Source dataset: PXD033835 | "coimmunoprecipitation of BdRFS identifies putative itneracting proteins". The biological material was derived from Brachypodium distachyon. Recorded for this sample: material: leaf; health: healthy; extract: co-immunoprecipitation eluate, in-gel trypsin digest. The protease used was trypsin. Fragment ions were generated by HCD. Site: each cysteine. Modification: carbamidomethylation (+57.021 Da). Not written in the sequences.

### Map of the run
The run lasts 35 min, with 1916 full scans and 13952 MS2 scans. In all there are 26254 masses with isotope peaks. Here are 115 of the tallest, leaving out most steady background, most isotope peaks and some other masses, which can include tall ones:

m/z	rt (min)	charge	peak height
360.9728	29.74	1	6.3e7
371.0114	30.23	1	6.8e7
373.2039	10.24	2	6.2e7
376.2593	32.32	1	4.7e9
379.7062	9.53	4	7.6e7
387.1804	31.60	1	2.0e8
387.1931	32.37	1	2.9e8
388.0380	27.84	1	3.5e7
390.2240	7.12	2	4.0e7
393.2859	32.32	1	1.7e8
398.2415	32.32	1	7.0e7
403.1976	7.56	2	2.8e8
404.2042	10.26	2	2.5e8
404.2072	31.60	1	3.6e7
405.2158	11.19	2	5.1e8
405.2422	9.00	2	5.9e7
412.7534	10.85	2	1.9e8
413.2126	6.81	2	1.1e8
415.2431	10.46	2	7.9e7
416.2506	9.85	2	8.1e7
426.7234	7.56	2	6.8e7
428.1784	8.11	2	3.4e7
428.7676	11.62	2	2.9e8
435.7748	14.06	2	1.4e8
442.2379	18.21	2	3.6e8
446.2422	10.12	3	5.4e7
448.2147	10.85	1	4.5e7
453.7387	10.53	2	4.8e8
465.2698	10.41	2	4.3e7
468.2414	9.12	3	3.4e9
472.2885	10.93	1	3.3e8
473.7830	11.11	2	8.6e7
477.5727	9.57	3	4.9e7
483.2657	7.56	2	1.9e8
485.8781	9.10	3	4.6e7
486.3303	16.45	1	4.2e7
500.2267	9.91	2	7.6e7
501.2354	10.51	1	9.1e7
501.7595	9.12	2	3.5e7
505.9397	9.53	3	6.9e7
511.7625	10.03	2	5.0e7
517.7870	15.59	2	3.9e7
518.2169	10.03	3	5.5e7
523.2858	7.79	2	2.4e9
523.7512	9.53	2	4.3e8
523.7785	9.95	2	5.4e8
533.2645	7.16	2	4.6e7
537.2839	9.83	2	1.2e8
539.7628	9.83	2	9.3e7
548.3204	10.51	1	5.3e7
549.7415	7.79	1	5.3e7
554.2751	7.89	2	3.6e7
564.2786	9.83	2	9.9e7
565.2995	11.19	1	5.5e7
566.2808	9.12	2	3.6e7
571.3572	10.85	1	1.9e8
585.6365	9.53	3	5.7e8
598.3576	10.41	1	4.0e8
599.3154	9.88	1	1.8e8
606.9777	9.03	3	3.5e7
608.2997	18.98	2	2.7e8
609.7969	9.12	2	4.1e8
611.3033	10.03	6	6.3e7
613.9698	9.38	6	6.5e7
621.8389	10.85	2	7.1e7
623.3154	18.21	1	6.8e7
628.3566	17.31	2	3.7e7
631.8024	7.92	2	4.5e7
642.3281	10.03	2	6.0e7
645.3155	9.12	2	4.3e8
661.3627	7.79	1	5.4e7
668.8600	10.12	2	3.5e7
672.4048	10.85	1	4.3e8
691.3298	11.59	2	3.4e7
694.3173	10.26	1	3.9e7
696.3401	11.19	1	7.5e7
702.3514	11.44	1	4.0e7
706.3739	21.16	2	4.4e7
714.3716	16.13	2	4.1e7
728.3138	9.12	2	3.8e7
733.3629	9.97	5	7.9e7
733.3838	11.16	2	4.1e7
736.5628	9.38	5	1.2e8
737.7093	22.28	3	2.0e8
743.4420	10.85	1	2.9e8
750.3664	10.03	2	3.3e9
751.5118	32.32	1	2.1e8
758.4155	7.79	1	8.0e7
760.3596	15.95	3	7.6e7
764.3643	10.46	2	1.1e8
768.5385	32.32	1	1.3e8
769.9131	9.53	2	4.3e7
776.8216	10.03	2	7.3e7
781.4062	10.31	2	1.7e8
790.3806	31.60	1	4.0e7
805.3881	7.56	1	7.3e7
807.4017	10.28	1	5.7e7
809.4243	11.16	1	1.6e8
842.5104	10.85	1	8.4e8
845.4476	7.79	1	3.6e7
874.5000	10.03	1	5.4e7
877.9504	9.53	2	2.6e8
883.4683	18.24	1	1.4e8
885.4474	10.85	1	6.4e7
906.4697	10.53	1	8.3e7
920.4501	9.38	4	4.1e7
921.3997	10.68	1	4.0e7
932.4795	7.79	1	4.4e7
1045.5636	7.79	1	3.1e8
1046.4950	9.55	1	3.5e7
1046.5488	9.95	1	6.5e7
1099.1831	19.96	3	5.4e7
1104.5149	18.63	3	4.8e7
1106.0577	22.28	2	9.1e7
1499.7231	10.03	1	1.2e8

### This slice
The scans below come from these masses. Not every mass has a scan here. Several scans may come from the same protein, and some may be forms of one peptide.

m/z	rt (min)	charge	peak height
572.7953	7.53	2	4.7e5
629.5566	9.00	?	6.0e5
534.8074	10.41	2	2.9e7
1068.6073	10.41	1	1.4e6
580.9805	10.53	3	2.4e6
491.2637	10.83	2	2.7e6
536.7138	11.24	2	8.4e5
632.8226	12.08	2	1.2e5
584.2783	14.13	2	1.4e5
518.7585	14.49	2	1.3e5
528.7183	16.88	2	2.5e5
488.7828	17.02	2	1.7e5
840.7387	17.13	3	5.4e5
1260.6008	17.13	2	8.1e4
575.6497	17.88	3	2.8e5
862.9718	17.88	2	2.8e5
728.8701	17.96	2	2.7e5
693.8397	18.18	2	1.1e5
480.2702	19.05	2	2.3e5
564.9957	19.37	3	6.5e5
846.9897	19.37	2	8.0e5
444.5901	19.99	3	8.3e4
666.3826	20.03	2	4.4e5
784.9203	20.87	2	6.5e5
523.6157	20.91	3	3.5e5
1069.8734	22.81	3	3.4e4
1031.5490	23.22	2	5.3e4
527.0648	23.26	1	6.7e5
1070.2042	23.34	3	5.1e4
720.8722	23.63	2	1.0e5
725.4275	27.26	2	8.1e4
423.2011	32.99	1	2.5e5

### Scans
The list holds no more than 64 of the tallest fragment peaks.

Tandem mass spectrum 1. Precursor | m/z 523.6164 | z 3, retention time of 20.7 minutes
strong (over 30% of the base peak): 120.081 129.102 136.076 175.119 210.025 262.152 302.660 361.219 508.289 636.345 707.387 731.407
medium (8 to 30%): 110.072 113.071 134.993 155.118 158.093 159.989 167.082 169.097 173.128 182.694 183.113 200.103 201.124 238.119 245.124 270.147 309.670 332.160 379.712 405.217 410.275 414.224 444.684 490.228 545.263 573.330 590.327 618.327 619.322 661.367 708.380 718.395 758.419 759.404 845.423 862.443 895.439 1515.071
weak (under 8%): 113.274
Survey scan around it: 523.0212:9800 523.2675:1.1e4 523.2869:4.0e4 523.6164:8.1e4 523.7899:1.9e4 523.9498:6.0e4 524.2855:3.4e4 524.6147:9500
Identified fragments: 175.119 is y1; 262.152 is y2; 361.219 is y3; 508.289 is y4; 636.345 is y5; 707.387 is y6; 895.439 is y8; 410.275 is b4; 573.330 is b5; 731.407 is b7; 862.443 is b8; 158.093 is y1-NH3; 245.124 is y2-NH3; 618.327 is y5-H2O; 619.322 is y5-NH3; 309.670 is y5-H2O++; 490.228 is y9-NH3++; 845.423 is b8-NH3; 169.097 is int(PA); 200.103 is int(AQ); 332.160 is int(PAY); 120.081 is imm. F; 136.076 is imm. Y
Leading candidate: KLPAYTGMAQFVSR
Certainty: 0.99
From: RRM domain-containing protein (LOC100822879, I1I596)

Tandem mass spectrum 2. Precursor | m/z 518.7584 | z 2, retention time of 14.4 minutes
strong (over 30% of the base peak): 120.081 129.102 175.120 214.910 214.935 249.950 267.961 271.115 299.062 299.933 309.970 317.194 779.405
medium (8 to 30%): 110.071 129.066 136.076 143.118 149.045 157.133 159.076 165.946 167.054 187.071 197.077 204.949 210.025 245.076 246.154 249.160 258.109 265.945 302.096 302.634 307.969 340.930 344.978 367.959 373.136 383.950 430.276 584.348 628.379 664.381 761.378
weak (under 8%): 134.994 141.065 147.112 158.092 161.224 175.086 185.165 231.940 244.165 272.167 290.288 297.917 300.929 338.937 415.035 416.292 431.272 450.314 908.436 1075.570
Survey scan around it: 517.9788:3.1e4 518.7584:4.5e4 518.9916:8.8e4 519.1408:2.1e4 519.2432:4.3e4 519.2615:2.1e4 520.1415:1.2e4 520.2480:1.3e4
Identified fragments: 175.120 is y1; 246.154 is y2; 317.194 is y3; 430.276 is y4; 664.381 is y6; 779.405 is y7; 908.436 is y8; 129.066 is b2; 258.109 is b3; 373.136 is b4; 158.092 is y1-NH3; 120.081 is imm. F
Leading candidate: AGEDFSLAAR
Certainty: 0.99
From: Ricin B lectin domain-containing protein (BRADI_1g17460v3, A0A0Q3JRC0)

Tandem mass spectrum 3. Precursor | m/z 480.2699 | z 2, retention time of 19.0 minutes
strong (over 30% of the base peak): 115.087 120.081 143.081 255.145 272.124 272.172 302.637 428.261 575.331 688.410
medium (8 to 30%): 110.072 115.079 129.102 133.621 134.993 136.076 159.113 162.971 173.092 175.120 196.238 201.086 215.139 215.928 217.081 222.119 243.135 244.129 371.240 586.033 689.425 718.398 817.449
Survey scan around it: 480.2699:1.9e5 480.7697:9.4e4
Identified fragments: 175.120 is y1; 272.172 is y2; 371.240 is y3; 428.261 is y4; 575.331 is y5; 688.410 is y6; 817.449 is y7; 143.081 is b2; 272.124 is b3; 255.145 is y2-NH3; 115.087 is a2; 244.129 is a3; 173.092 is int(AE-CO); 201.086 is int(AE); 215.139 is int(EL-CO); 243.135 is int(EL); 120.081 is imm. F
Leading candidate: AAELFGVPR
Certainty: 0.99
From: Pre-mRNA-splicing factor SYF1 (LOC100840289, I1GRS4)

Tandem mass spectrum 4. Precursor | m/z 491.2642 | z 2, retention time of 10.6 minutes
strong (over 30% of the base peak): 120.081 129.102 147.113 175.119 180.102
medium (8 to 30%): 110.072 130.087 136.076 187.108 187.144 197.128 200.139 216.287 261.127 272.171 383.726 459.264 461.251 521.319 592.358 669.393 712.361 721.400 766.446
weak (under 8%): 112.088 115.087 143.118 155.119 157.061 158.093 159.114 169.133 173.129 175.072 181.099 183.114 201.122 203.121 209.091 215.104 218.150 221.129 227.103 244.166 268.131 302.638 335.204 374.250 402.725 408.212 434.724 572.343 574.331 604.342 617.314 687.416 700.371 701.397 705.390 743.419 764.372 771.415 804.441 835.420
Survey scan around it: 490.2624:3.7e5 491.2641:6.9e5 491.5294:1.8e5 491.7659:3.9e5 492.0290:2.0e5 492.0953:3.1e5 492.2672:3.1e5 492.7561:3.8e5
Identified fragments: none made
Leading candidate: no confident match

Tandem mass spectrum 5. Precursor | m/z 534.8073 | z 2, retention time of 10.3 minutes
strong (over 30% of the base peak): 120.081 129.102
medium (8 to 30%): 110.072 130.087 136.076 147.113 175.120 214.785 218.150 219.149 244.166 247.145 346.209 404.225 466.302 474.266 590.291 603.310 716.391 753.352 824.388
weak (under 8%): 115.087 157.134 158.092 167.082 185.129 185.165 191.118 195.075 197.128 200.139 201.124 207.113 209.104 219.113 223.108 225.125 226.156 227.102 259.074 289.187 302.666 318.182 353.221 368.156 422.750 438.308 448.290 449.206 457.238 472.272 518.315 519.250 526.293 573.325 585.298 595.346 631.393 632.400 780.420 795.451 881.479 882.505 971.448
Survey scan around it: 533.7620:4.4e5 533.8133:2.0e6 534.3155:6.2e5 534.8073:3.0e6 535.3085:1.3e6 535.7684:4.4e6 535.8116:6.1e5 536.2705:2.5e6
Identified fragments: 147.113 is y1; 218.150 is y2; 289.187 is y3; 346.209 is y4; 474.266 is y5; 603.310 is y6; 716.391 is y7; 422.750 is y8++; 225.125 is b2; 353.221 is b3; 466.302 is b4; 595.346 is b5; 780.420 is b7; 129.102 is y1-H2O; 130.087 is y1-NH3; 200.139 is y2-H2O; 201.124 is y2-NH3; 457.238 is y5-NH3; 585.298 is y6-H2O; 207.113 is b2-H2O; 448.290 is b4-H2O; 197.128 is a2; 438.308 is a4; 526.293 is precursor-NH3++
Leading candidate: (-17.03)-QLKLEQGAAK
Certainty: 0.99
From: RRM domain-containing protein (LOC100822879, I1I596)

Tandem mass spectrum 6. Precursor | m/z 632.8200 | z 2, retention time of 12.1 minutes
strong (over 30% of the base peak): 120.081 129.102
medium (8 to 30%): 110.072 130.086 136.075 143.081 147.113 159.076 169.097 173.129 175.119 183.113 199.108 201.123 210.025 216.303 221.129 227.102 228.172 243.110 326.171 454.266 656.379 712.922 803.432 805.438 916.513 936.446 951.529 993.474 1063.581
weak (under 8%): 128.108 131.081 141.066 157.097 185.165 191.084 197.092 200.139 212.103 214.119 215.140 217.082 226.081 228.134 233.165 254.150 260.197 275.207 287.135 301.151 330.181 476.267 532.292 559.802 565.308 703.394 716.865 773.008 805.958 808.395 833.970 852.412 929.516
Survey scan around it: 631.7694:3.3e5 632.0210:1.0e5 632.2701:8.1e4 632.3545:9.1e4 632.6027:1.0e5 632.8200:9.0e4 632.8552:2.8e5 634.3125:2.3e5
Identified fragments: 175.119 is y1; 565.308 is y5; 808.395 is y7; 936.446 is y9; 993.474 is y10; 159.076 is b2; 330.181 is y3-NH3; 141.066 is b2-H2O; 254.150 is b3-H2O; 131.081 is a2; 228.134 is int(LGG); 243.110 is int(GAN); 120.081 is imm. F
Leading candidate: GTLGGANEAFATR
Certainty: 0.99
From: Uncharacterized protein (LOC100822973, A0A0Q3FBN9)

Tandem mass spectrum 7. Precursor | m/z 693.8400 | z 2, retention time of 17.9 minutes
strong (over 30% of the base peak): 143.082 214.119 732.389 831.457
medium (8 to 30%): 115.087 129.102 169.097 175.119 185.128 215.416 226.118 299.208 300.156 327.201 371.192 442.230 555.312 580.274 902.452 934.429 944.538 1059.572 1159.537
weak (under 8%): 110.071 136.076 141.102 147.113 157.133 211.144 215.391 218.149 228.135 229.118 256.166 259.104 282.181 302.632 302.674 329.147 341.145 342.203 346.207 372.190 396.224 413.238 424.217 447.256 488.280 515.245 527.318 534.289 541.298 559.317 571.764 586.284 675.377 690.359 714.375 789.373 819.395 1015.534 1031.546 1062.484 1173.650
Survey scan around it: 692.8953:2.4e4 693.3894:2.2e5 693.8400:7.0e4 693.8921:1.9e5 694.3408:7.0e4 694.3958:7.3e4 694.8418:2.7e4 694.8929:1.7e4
Identified fragments: 175.119 is y1; 488.280 is y4; 559.317 is y5; 690.359 is y6; 819.395 is y7; 934.429 is y8; 1062.484 is y9; 1159.537 is y10; 580.274 is y10++; 228.135 is b3; 571.764 is y10-NH3++
Leading candidate: AGVPQDEMAALER
Certainty: 0.99
From: Pre-mRNA-splicing factor SYF1 (LOC100840289, I1GRS4)
Probable co-eluting peptide: AAALNIVPTSTGAAK, charge 2, m/z 692.90; its peaks: 143.082 is b2; 147.113 is y1; 214.119 is b3; 218.149 is y2; 327.201 is b4; 346.207 is y4; 447.256 is y5; 534.289 is y6; 732.389 is y8; 831.457 is y9; 944.538 is y10

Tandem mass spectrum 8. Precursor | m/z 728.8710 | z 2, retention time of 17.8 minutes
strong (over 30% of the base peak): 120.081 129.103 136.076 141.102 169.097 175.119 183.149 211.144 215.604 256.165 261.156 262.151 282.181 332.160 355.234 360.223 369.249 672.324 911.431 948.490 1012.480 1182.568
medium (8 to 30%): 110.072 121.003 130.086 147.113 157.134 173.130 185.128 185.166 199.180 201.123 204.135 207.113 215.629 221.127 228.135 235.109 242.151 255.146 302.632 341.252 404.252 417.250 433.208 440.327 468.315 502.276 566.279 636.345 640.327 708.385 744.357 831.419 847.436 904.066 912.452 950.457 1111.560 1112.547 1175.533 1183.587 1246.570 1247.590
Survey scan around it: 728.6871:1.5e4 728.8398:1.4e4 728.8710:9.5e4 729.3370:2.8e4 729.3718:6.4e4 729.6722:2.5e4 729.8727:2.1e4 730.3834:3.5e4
Against scan 1, the neutral mass is about 112.10 Da lighter. Shared peaks include that scan's y1, y2 and y5.
Identified fragments: 175.119 is y1; 262.151 is y2; 636.345 is y5; 911.431 is y8; 1012.480 is y9; 1175.533 is y10; 1246.570 is y11; 672.324 is y12++; 211.144 is b2; 282.181 is b3; 847.436 is y8-CH4SO; 948.490 is y9-CH4SO; 640.327 is y12-CH4SO++; 183.149 is a2; 332.160 is int(PAY); 433.208 is int(PAYT); 120.081 is imm. F; 136.076 is imm. Y
Leading candidate: LPAYTGM(+15.99)AQFVSR
Certainty: 0.99
From: RRM domain-containing protein (LOC100822879, I1I596)

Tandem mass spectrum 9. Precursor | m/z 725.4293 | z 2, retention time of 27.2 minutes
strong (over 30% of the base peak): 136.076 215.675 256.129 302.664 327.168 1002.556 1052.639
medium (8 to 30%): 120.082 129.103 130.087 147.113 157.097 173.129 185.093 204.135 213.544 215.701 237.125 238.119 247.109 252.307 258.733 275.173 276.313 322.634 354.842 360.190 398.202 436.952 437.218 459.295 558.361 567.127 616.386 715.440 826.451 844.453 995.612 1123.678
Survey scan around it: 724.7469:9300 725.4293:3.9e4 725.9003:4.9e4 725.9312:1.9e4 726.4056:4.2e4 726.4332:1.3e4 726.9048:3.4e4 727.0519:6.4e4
Identified fragments: 147.113 is y1; 204.135 is y2; 275.173 is y3; 459.295 is y5; 558.361 is y6; 995.612 is y11; 1052.639 is y12; 1123.678 is y13; 185.093 is b2; 256.129 is b3; 327.168 is b4; 398.202 is b5; 129.103 is y1-H2O; 130.087 is y1-NH3; 238.119 is b3-H2O; 437.218 is b6-H2O; 157.097 is a2
Leading candidate: PSAAAGPVAVAVALAGK
Certainty: 0.99
From: Pre-mRNA-splicing factor SYF1 (LOC100840289, I1GRS4)

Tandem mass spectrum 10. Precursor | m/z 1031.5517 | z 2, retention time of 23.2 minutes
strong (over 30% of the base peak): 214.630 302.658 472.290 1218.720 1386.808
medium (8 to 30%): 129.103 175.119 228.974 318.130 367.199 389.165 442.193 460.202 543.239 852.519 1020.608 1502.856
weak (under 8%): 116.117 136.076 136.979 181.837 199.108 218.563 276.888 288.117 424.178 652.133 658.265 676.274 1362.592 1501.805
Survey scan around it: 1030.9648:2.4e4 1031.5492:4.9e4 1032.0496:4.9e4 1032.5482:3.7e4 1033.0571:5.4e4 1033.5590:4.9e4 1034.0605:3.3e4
Identified fragments: 175.119 is y1; 472.290 is y4; 852.519 is y8; 1020.608 is y10; 1218.720 is y12; 1386.808 is y14; 318.130 is b3; 389.165 is b4; 460.202 is b5; 676.274 is b7; 442.193 is b5-H2O; 543.239 is b6-H2O; 658.265 is b7-H2O; 199.108 is int(PT); 288.117 is int(TDA); 367.199 is int(PAPT)
Leading candidate: TTDAATDPAPTPAPIAVPSLR
Certainty: 0.90
From: ATP-dependent 6-phosphofructokinase (LOC100839985, I1H114)

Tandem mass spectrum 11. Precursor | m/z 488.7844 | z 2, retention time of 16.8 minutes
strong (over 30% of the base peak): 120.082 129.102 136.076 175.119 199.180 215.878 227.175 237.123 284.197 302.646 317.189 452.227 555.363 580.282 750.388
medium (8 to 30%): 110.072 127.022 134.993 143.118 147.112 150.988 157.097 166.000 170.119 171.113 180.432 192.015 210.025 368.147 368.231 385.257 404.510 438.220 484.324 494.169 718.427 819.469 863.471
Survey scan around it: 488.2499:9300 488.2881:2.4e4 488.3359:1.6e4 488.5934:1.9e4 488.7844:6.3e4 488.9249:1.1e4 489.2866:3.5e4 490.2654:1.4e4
Identified fragments: 175.119 is y1; 452.227 is y4; 580.282 is y5; 750.388 is y7; 863.471 is y8; 227.175 is b2; 284.197 is b3; 199.180 is a2; 136.076 is imm. Y
Leading candidate: ILGIQGGYR
Certainty: 0.90
From: ATP-dependent 6-phosphofructokinase (LOC100839985, I1H114)

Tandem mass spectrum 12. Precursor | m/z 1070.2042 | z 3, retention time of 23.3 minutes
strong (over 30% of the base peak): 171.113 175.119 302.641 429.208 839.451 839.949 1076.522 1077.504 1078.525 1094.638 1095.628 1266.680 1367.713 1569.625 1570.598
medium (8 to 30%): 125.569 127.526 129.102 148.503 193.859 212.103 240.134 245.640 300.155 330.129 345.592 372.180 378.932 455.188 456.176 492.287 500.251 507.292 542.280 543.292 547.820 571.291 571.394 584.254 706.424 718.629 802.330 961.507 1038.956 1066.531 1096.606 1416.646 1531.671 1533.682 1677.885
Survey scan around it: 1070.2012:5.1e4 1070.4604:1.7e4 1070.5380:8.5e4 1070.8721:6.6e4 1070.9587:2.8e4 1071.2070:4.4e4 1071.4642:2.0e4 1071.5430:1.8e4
Identified fragments: 175.119 is y1; 492.287 is y4; 706.424 is y6; 1094.638 is y9; 547.820 is y9++; 1266.680 is y11; 1677.885 is y15; 839.451 is y15++; 1066.531 is y19++; 171.113 is b2; 300.155 is b3; 542.280 is b5; 961.507 is b8; 1076.522 is b9; 330.129 is int(AEE); 455.188 is int(DPQN); 839.949 is y15++ isotope
Leading candidate: VAEELQKYDPQNDPNVTGDPYKTLFVAR picked at isotope +1
Certainty: 0.55
Runners-up: VAEELQ(+0.98)KYDPQNDPNVTGDPYKTLFVAR, 0.20; VAEELQKYDPQN(+0.98)DPNVTGDPYKTLFVAR, 0.05
From: RRM domain-containing protein (LOC100822879, I1I596)

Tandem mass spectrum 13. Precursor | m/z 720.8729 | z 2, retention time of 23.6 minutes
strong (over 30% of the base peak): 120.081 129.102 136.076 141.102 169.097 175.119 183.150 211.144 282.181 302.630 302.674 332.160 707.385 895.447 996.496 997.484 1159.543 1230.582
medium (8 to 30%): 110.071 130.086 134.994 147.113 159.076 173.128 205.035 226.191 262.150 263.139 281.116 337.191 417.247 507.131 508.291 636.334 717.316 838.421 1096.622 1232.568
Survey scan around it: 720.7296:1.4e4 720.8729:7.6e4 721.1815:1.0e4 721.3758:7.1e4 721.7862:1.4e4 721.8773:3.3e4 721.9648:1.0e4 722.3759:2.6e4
Relative to scan 8, this peptide measures about 16.00 Da lighter. Recurring here: that scan's b2, b3, y1, y2 and y5. Shifted by that mass: scan 8's y8 to 895.447, y9 to 996.496, y10 to 1159.543, y11 to 1230.582.
Identified fragments: 175.119 is y1; 262.150 is y2; 508.291 is y4; 636.334 is y5; 707.385 is y6; 838.421 is y7; 895.447 is y8; 996.496 is y9; 1159.543 is y10; 1230.582 is y11; 211.144 is b2; 282.181 is b3; 183.150 is a2; 141.102 is int(PA-CO); 159.076 is int(TG); 169.097 is int(PA); 332.160 is int(PAY); 120.081 is imm. F; 136.076 is imm. Y
Leading candidate: LPAYTGMAQFVSR
Certainty: 0.99
From: RRM domain-containing protein (LOC100822879, I1I596)

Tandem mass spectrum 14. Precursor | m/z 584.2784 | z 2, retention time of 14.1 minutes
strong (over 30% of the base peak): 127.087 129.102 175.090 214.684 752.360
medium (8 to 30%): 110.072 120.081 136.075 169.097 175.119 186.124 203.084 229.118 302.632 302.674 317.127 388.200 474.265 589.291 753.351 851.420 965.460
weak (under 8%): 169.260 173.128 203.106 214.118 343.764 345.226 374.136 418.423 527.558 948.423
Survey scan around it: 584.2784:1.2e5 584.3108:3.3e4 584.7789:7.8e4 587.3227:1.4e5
Identified fragments: 175.119 is y1; 345.226 is y3; 474.265 is y4; 589.291 is y5; 752.360 is y6; 851.420 is y7; 965.460 is y8; 203.084 is b2; 317.127 is b3; 948.423 is y8-NH3; 175.090 is a2; 136.075 is imm. Y
Leading candidate: AMNVYDEAVR
Certainty: 0.99
From: Pre-mRNA-splicing factor SYF1 (LOC100840289, I1GRS4)

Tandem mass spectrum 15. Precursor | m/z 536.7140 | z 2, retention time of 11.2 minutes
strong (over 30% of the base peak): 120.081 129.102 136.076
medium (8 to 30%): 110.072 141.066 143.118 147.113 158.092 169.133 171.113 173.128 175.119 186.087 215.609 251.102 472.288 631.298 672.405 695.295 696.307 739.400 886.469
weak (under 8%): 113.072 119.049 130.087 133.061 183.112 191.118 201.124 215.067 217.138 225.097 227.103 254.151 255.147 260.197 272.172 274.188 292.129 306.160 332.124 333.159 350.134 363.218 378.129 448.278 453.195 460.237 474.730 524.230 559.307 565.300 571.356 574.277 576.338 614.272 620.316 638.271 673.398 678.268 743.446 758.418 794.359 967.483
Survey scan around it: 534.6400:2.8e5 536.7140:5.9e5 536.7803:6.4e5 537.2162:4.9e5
Identified fragments: 175.119 is y1; 306.160 is y2; 453.195 is y3; 524.230 is y4; 638.271 is y5; 695.295 is y6; 215.067 is b2; 378.129 is b3; 158.092 is y1-NH3; 460.237 is y4-CH4SO; 574.277 is y5-CH4SO; 631.298 is y6-CH4SO; 678.268 is y6-NH3; 794.359 is y7-CH4SO; 350.134 is a3; 136.076 is imm. Y
Leading candidate: (+42.01)-GDYGNAM(+15.99)MR
Certainty: 0.90
Runners-up: (+42.01)-GDYGNAMM(+15.99)R, 0.05
Localization is not certain.
From: RRM domain-containing protein (LOC100822879, I1I596)

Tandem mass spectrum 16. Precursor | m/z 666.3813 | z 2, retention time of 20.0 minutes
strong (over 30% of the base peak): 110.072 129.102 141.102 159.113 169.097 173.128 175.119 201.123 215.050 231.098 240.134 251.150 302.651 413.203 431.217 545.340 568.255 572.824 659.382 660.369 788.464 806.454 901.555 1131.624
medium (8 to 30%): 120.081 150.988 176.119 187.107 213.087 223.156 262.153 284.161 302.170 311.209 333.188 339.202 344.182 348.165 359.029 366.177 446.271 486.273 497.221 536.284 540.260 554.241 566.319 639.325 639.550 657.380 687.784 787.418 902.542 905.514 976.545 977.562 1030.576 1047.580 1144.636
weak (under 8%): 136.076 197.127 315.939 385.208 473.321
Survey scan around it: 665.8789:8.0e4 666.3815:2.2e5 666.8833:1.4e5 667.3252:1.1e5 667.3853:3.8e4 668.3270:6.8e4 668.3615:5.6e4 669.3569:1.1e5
Identified fragments: 175.119 is y1; 473.321 is y4; 659.382 is y6; 806.454 is y7; 905.514 is y8; 976.545 is y9; 1047.580 is y10; 1144.636 is y11; 572.824 is y11++; 187.107 is b2; 284.161 is b3; 1030.576 is y10-NH3; 169.097 is b2-H2O; 159.113 is a2; 240.134 is int(PAA); 339.202 is int(VPAA); 486.273 is int(PAAVF); 120.081 is imm. F
Leading candidate: SVPAAVFGELGKR picked at isotope +1
Certainty: 0.99
From: Pre-mRNA-splicing factor SYF1 (LOC100840289, I1GRS4)

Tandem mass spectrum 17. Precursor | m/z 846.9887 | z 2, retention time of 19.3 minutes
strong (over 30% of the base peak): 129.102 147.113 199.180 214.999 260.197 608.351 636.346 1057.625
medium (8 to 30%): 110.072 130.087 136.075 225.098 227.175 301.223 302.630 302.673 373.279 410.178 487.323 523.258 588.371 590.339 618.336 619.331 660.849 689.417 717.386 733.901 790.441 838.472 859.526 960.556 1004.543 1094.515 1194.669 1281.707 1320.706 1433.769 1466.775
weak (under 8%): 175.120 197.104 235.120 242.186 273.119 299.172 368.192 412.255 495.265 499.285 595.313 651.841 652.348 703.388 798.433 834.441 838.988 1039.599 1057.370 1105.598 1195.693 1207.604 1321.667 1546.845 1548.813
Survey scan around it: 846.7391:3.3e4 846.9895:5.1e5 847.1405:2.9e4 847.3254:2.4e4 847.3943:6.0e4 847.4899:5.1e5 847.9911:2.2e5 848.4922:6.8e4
Identified fragments: 147.113 is y1; 260.197 is y2; 373.279 is y3; 487.323 is y4; 588.371 is y5; 689.417 is y6; 859.526 is y8; 960.556 is y9; 1057.625 is y10; 1194.669 is y11; 1281.707 is y12; 1466.775 is y14; 733.901 is y14++; 790.441 is y15++; 227.175 is b2; 412.255 is b4; 499.285 is b5; 636.346 is b6; 834.441 is b8; 1004.543 is b10; 1105.598 is b11; 1320.706 is b13; 660.849 is b13++; 1433.769 is b14; 717.386 is b14++; 1546.845 is b15; 129.102 is y1-H2O; 130.087 is y1-NH3; 242.186 is y2-H2O; 1039.599 is y10-H2O; 618.336 is b6-H2O; 595.313 is b12-NH3++; 651.841 is b13-H2O++; 199.180 is a2; 608.351 is a6; 838.472 is precursor-NH3++; 197.104 is int(SH-CO); 225.098 is int(SH); 235.120 is int(HP); 273.119 is int(GQS); 299.172 is int(IGQ); 410.178 is int(GQSH); 110.072 is imm. H; 652.348 is b13-H2O++ isotope
Leading candidate: LIGQSHPTGLTTNLLK
Certainty: 0.99
From: RRM domain-containing protein (LOC100822879, I1I596)

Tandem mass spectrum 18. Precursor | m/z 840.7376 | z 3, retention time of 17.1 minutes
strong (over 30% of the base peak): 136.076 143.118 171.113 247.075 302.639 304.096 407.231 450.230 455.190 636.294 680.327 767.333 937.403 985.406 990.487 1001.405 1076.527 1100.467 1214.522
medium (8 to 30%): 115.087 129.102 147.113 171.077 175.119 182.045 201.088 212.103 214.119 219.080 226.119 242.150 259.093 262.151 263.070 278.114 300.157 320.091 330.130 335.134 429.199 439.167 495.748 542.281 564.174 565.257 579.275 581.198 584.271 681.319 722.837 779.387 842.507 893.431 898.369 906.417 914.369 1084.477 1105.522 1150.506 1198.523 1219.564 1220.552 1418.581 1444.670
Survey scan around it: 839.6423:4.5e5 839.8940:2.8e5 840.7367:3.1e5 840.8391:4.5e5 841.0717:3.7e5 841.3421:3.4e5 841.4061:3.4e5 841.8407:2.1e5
Identified fragments: 147.113 is y1; 407.231 is y3; 579.275 is y5; 680.327 is y6; 779.387 is y7; 893.431 is y8; 990.487 is y9; 495.748 is y9++; 1105.522 is y10; 1219.564 is y11; 1444.670 is y13; 722.837 is y13++; 171.113 is b2; 300.157 is b3; 429.199 is b4; 542.281 is b5; 1076.527 is b9; 129.102 is y1-H2O; 143.118 is a2; 330.130 is int(AEE); 455.190 is int(DPQN); 584.271 is int(PNVTGD); 136.076 is imm. Y
Leading candidate: VAEELQKYDPQNDPNVTGDPYK
Certainty: 0.99
From: RRM domain-containing protein (LOC100822879, I1I596)

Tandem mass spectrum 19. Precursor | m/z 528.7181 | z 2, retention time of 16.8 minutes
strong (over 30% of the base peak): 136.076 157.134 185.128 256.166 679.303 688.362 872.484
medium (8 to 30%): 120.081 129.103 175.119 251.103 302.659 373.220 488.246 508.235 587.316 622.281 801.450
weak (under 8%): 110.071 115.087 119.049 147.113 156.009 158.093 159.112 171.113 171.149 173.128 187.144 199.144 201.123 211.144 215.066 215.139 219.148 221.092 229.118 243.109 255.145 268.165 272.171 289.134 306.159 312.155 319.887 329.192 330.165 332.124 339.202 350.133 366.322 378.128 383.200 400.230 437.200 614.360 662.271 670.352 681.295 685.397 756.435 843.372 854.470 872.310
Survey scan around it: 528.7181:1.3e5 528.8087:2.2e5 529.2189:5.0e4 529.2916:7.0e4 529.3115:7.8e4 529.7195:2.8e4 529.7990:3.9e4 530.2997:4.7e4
Relative to scan 15, this peptide measures about 15.99 Da lighter. Shared peaks include that scan's b2, b3, y1 and y2. Shifted by that mass: that scan's y3 to 437.200, y4 to 508.235, y5 to 622.281, y6 to 679.303.
Identified fragments: 175.119 is y1; 306.159 is y2; 437.200 is y3; 508.235 is y4; 622.281 is y5; 679.303 is y6; 215.066 is b2; 378.128 is b3; 158.093 is y1-NH3; 289.134 is y2-NH3; 662.271 is y6-NH3; 350.133 is a3; 243.109 is int(GNA); 136.076 is imm. Y
Leading candidate: (+42.01)-GDYGNAMMR
Certainty: 0.99
From: RRM domain-containing protein (LOC100822879, I1I596)
Probable co-eluting peptide: AIALTVDTPR, charge 2, m/z 528.81; its peaks: 185.128 is b2; 256.166 is b3; 272.171 is y2; 373.220 is y3; 488.246 is y4; 587.316 is y5; 688.362 is y6; 801.450 is y7; 872.484 is y8

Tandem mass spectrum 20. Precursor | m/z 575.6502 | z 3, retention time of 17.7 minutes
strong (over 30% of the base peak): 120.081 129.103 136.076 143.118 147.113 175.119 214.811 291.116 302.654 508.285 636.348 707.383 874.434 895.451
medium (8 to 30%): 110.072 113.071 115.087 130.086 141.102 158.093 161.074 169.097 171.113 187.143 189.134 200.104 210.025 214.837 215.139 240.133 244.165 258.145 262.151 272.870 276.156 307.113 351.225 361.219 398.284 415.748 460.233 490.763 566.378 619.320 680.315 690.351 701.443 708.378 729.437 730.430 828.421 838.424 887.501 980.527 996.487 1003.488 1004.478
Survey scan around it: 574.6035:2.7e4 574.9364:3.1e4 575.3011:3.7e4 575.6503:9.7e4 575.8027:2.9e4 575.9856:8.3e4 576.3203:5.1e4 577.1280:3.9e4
Compared with scan 1, the neutral mass is about 156.10 Da heavier. Recurring here: scan 1's y1, y2, y3, y4, y5, y6 and y8. Shifted by that mass: that scan's b4 to 566.378 (b5 here), b5 to 729.437 (b6 here), b7 to 887.501 (b8 here).
Identified fragments: 175.119 is y1; 262.151 is y2; 361.219 is y3; 508.285 is y4; 636.348 is y5; 707.383 is y6; 838.424 is y7; 895.451 is y8; 996.487 is y9; 398.284 is b3; 566.378 is b5; 729.437 is b6; 415.748 is b7++; 887.501 is b8; 158.093 is y1-NH3; 619.320 is y5-NH3; 690.351 is y6-NH3; 701.443 is a6; 141.102 is int(PA-CO); 169.097 is int(PA); 200.104 is int(AQ); 120.081 is imm. F; 136.076 is imm. Y
Leading candidate: RKLPAYTGMAQFVSR
Certainty: 0.99
From: RRM domain-containing protein (LOC100822879, I1I596)

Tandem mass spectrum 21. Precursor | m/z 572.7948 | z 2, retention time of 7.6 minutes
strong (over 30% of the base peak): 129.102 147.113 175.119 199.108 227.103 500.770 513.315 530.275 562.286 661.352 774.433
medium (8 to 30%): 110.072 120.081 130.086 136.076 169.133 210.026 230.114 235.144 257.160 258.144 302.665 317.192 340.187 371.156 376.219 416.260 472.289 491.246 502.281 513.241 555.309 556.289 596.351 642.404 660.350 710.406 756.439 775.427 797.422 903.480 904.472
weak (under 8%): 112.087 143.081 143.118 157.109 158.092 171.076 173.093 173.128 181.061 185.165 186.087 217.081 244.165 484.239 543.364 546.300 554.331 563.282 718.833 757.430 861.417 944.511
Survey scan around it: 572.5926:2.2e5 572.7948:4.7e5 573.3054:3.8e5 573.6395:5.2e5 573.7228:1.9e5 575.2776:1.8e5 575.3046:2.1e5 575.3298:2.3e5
Identified fragments: 147.113 is y1; 376.219 is y3; 491.246 is y4; 562.286 is y5; 661.352 is y6; 774.433 is y7; 903.480 is y8; 500.770 is y9++; 371.156 is b4; 484.239 is b5; 129.102 is y1-H2O; 130.086 is y1-NH3; 257.160 is y2-H2O; 258.144 is y2-NH3; 340.187 is int(PEI)
Leading candidate: GSPEIVADTQK
Certainty: 0.99
From: Sucrose transport protein SUT2 (LOC100836690, I1IFZ7)

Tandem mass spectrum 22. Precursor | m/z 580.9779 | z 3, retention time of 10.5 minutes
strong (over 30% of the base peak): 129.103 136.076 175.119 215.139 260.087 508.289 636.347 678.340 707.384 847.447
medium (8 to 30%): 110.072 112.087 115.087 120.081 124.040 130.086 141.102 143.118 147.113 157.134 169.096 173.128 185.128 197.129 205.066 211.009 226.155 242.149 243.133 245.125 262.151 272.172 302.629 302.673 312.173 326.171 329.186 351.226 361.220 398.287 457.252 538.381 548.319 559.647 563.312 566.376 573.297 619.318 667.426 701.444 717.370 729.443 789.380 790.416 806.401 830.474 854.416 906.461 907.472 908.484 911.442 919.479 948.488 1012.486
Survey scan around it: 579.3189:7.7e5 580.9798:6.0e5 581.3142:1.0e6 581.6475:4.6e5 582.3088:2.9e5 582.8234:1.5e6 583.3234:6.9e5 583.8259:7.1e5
Compared with scan 20, this peptide measures about 15.98 Da heavier. Recurring here: scan 20's b5, b6, y1, y2, y3, y4, y5 and y6. Moved by the same mass: scan 20's y7 to 854.416, y8 to 911.442, y9 to 1012.486.
Identified fragments: 175.119 is y1; 262.151 is y2; 361.220 is y3; 508.289 is y4; 636.347 is y5; 707.384 is y6; 854.416 is y7; 911.442 is y8; 1012.486 is y9; 398.287 is b3; 566.376 is b5; 729.443 is b6; 245.125 is y2-NH3; 619.318 is y5-NH3; 790.416 is y7-CH4SO; 847.447 is y8-CH4SO; 948.488 is y9-CH4SO; 538.381 is a5; 701.444 is a6; 559.647 is precursor-CH4SO+++; 112.087 is imm. R-NH3; 120.081 is imm. F; 136.076 is imm. Y
Leading candidate: RKLPAYTGM(+15.99)AQFVSR
Certainty: 0.99
From: RRM domain-containing protein (LOC100822879, I1I596)

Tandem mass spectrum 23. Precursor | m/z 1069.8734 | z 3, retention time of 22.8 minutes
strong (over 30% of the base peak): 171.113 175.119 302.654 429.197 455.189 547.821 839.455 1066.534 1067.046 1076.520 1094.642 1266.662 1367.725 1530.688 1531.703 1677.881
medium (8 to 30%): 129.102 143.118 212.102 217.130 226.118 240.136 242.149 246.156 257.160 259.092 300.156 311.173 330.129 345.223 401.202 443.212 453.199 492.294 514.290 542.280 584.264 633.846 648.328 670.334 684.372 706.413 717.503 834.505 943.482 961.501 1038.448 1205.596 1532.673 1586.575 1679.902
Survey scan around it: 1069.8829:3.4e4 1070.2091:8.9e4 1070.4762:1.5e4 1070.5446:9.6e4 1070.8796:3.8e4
Relative to scan 18, this peptide measures about 687.41 Da heavier. The peaks in common include that scan's b2, b3, b4, b5 and b9. Moved by the same mass: that scan's y1 to 834.505 (y7 here), y3 to 1094.642 (y9 here), y5 to 1266.662 (y11 here), y6 to 1367.725 (y12 here), y9 to 1677.881 (y15 here).
Identified fragments: 175.119 is y1; 246.156 is y2; 345.223 is y3; 492.294 is y4; 706.413 is y6; 834.505 is y7; 1094.642 is y9; 547.821 is y9++; 1266.662 is y11; 633.846 is y11++; 1367.725 is y12; 684.372 is y12++; 1677.881 is y15; 839.455 is y15++; 1066.534 is y19++; 1205.596 is y21++; 171.113 is b2; 300.156 is b3; 429.197 is b4; 542.280 is b5; 670.334 is b6; 961.501 is b8; 1076.520 is b9; 1530.688 is b13; 943.482 is b8-H2O; 143.118 is a2; 401.202 is a4; 514.290 is a5; 212.102 is int(PN); 226.118 is int(PQ); 242.149 is int(LQ); 257.160 is int(QK); 259.092 is int(EE); 311.173 is int(PNV); 330.129 is int(AEE); 443.212 is int(AEEL); 455.189 is int(DPQN); 584.264 is int(PNVTGD); 1531.703 is b13 isotope
Leading candidate: VAEELQKYDPQNDPNVTGDPYKTLFVAR
Certainty: 0.99
From: RRM domain-containing protein (LOC100822879, I1I596)

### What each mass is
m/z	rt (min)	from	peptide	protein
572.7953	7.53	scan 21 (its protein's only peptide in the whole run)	GSPEIVADTQK	Sucrose transport protein SUT2 (I1IFZ7) (rests on one peptide)
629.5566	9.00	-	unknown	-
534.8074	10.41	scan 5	(-17.03)-QLKLEQGAAK	RRM domain-containing protein (I1I596)
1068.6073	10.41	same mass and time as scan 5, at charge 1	(-17.03)-QLKLEQGAAK	RRM domain-containing protein (I1I596)
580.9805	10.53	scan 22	RKLPAYTGM(+15.99)AQFVSR	RRM domain-containing protein (I1I596)
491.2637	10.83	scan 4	unknown	-
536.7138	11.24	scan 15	(+42.01)-GDYGNAM(+15.99)MR (site uncertain)	RRM domain-containing protein (I1I596)
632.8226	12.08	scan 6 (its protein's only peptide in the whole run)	GTLGGANEAFATR	Uncharacterized protein (A0A0Q3FBN9) (rests on one peptide)
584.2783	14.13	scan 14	AMNVYDEAVR	Pre-mRNA-splicing factor SYF1 (I1GRS4)
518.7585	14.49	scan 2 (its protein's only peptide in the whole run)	AGEDFSLAAR	Ricin B lectin domain-containing protein (A0A0Q3JRC0) (rests on one peptide)
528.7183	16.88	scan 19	(+42.01)-GDYGNAMMR	RRM domain-containing protein (I1I596)
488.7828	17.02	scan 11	ILGIQGGYR	ATP-dependent 6-phosphofructokinase (I1H114)
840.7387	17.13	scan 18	VAEELQKYDPQNDPNVTGDPYK	RRM domain-containing protein (I1I596)
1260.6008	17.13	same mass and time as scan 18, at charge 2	VAEELQKYDPQNDPNVTGDPYK	RRM domain-containing protein (I1I596)
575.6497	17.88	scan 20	RKLPAYTGMAQFVSR	RRM domain-containing protein (I1I596)
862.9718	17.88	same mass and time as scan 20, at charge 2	RKLPAYTGMAQFVSR	RRM domain-containing protein (I1I596)
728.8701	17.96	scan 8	LPAYTGM(+15.99)AQFVSR	RRM domain-containing protein (I1I596)
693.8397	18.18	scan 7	AGVPQDEMAALER	Pre-mRNA-splicing factor SYF1 (I1GRS4)
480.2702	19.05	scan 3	AAELFGVPR	Pre-mRNA-splicing factor SYF1 (I1GRS4)
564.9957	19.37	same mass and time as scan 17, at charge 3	LIGQSHPTGLTTNLLK	RRM domain-containing protein (I1I596)
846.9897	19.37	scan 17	LIGQSHPTGLTTNLLK	RRM domain-containing protein (I1I596)
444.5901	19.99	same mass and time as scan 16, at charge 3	SVPAAVFGELGKR picked at isotope +1	Pre-mRNA-splicing factor SYF1 (I1GRS4)
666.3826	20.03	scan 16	SVPAAVFGELGKR picked at isotope +1	Pre-mRNA-splicing factor SYF1 (I1GRS4)
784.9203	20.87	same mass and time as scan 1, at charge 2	KLPAYTGMAQFVSR	RRM domain-containing protein (I1I596)
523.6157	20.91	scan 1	KLPAYTGMAQFVSR	RRM domain-containing protein (I1I596)
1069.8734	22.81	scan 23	VAEELQKYDPQNDPNVTGDPYKTLFVAR	RRM domain-containing protein (I1I596)
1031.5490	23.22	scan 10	TTDAATDPAPTPAPIAVPSLR	ATP-dependent 6-phosphofructokinase (I1H114)
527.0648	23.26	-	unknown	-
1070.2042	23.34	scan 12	VAEELQKYDPQNDPNVTGDPYKTLFVAR picked at isotope +1 (modification uncertain)	RRM domain-containing protein (I1I596)
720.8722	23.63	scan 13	LPAYTGMAQFVSR	RRM domain-containing protein (I1I596)
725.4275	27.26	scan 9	PSAAAGPVAVAVALAGK	Pre-mRNA-splicing factor SYF1 (I1GRS4)
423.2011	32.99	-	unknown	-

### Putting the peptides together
- Scans 1, 5, 8, 12, 13, 15, 17, 18, 19, 20, 22 and 23: 8 peptides of RRM domain-containing protein (LOC100822879, I1I596). These scans cover residues 2-10, 33-48, 65-79 and 107-144 of its 478 residues.
- Scans 3, 7, 9, 14 and 16: 5 peptides of Pre-mRNA-splicing factor SYF1 (LOC100840289, I1GRS4). These scans cover residues 2-18, 663-672, 690-698, 816-828 and 896-908 of its 937 residues.
- Scans 10 and 11: 2 peptides of ATP-dependent 6-phosphofructokinase (LOC100839985, I1H114). These scans cover residues 7-27 and 185-193 of its 551 residues.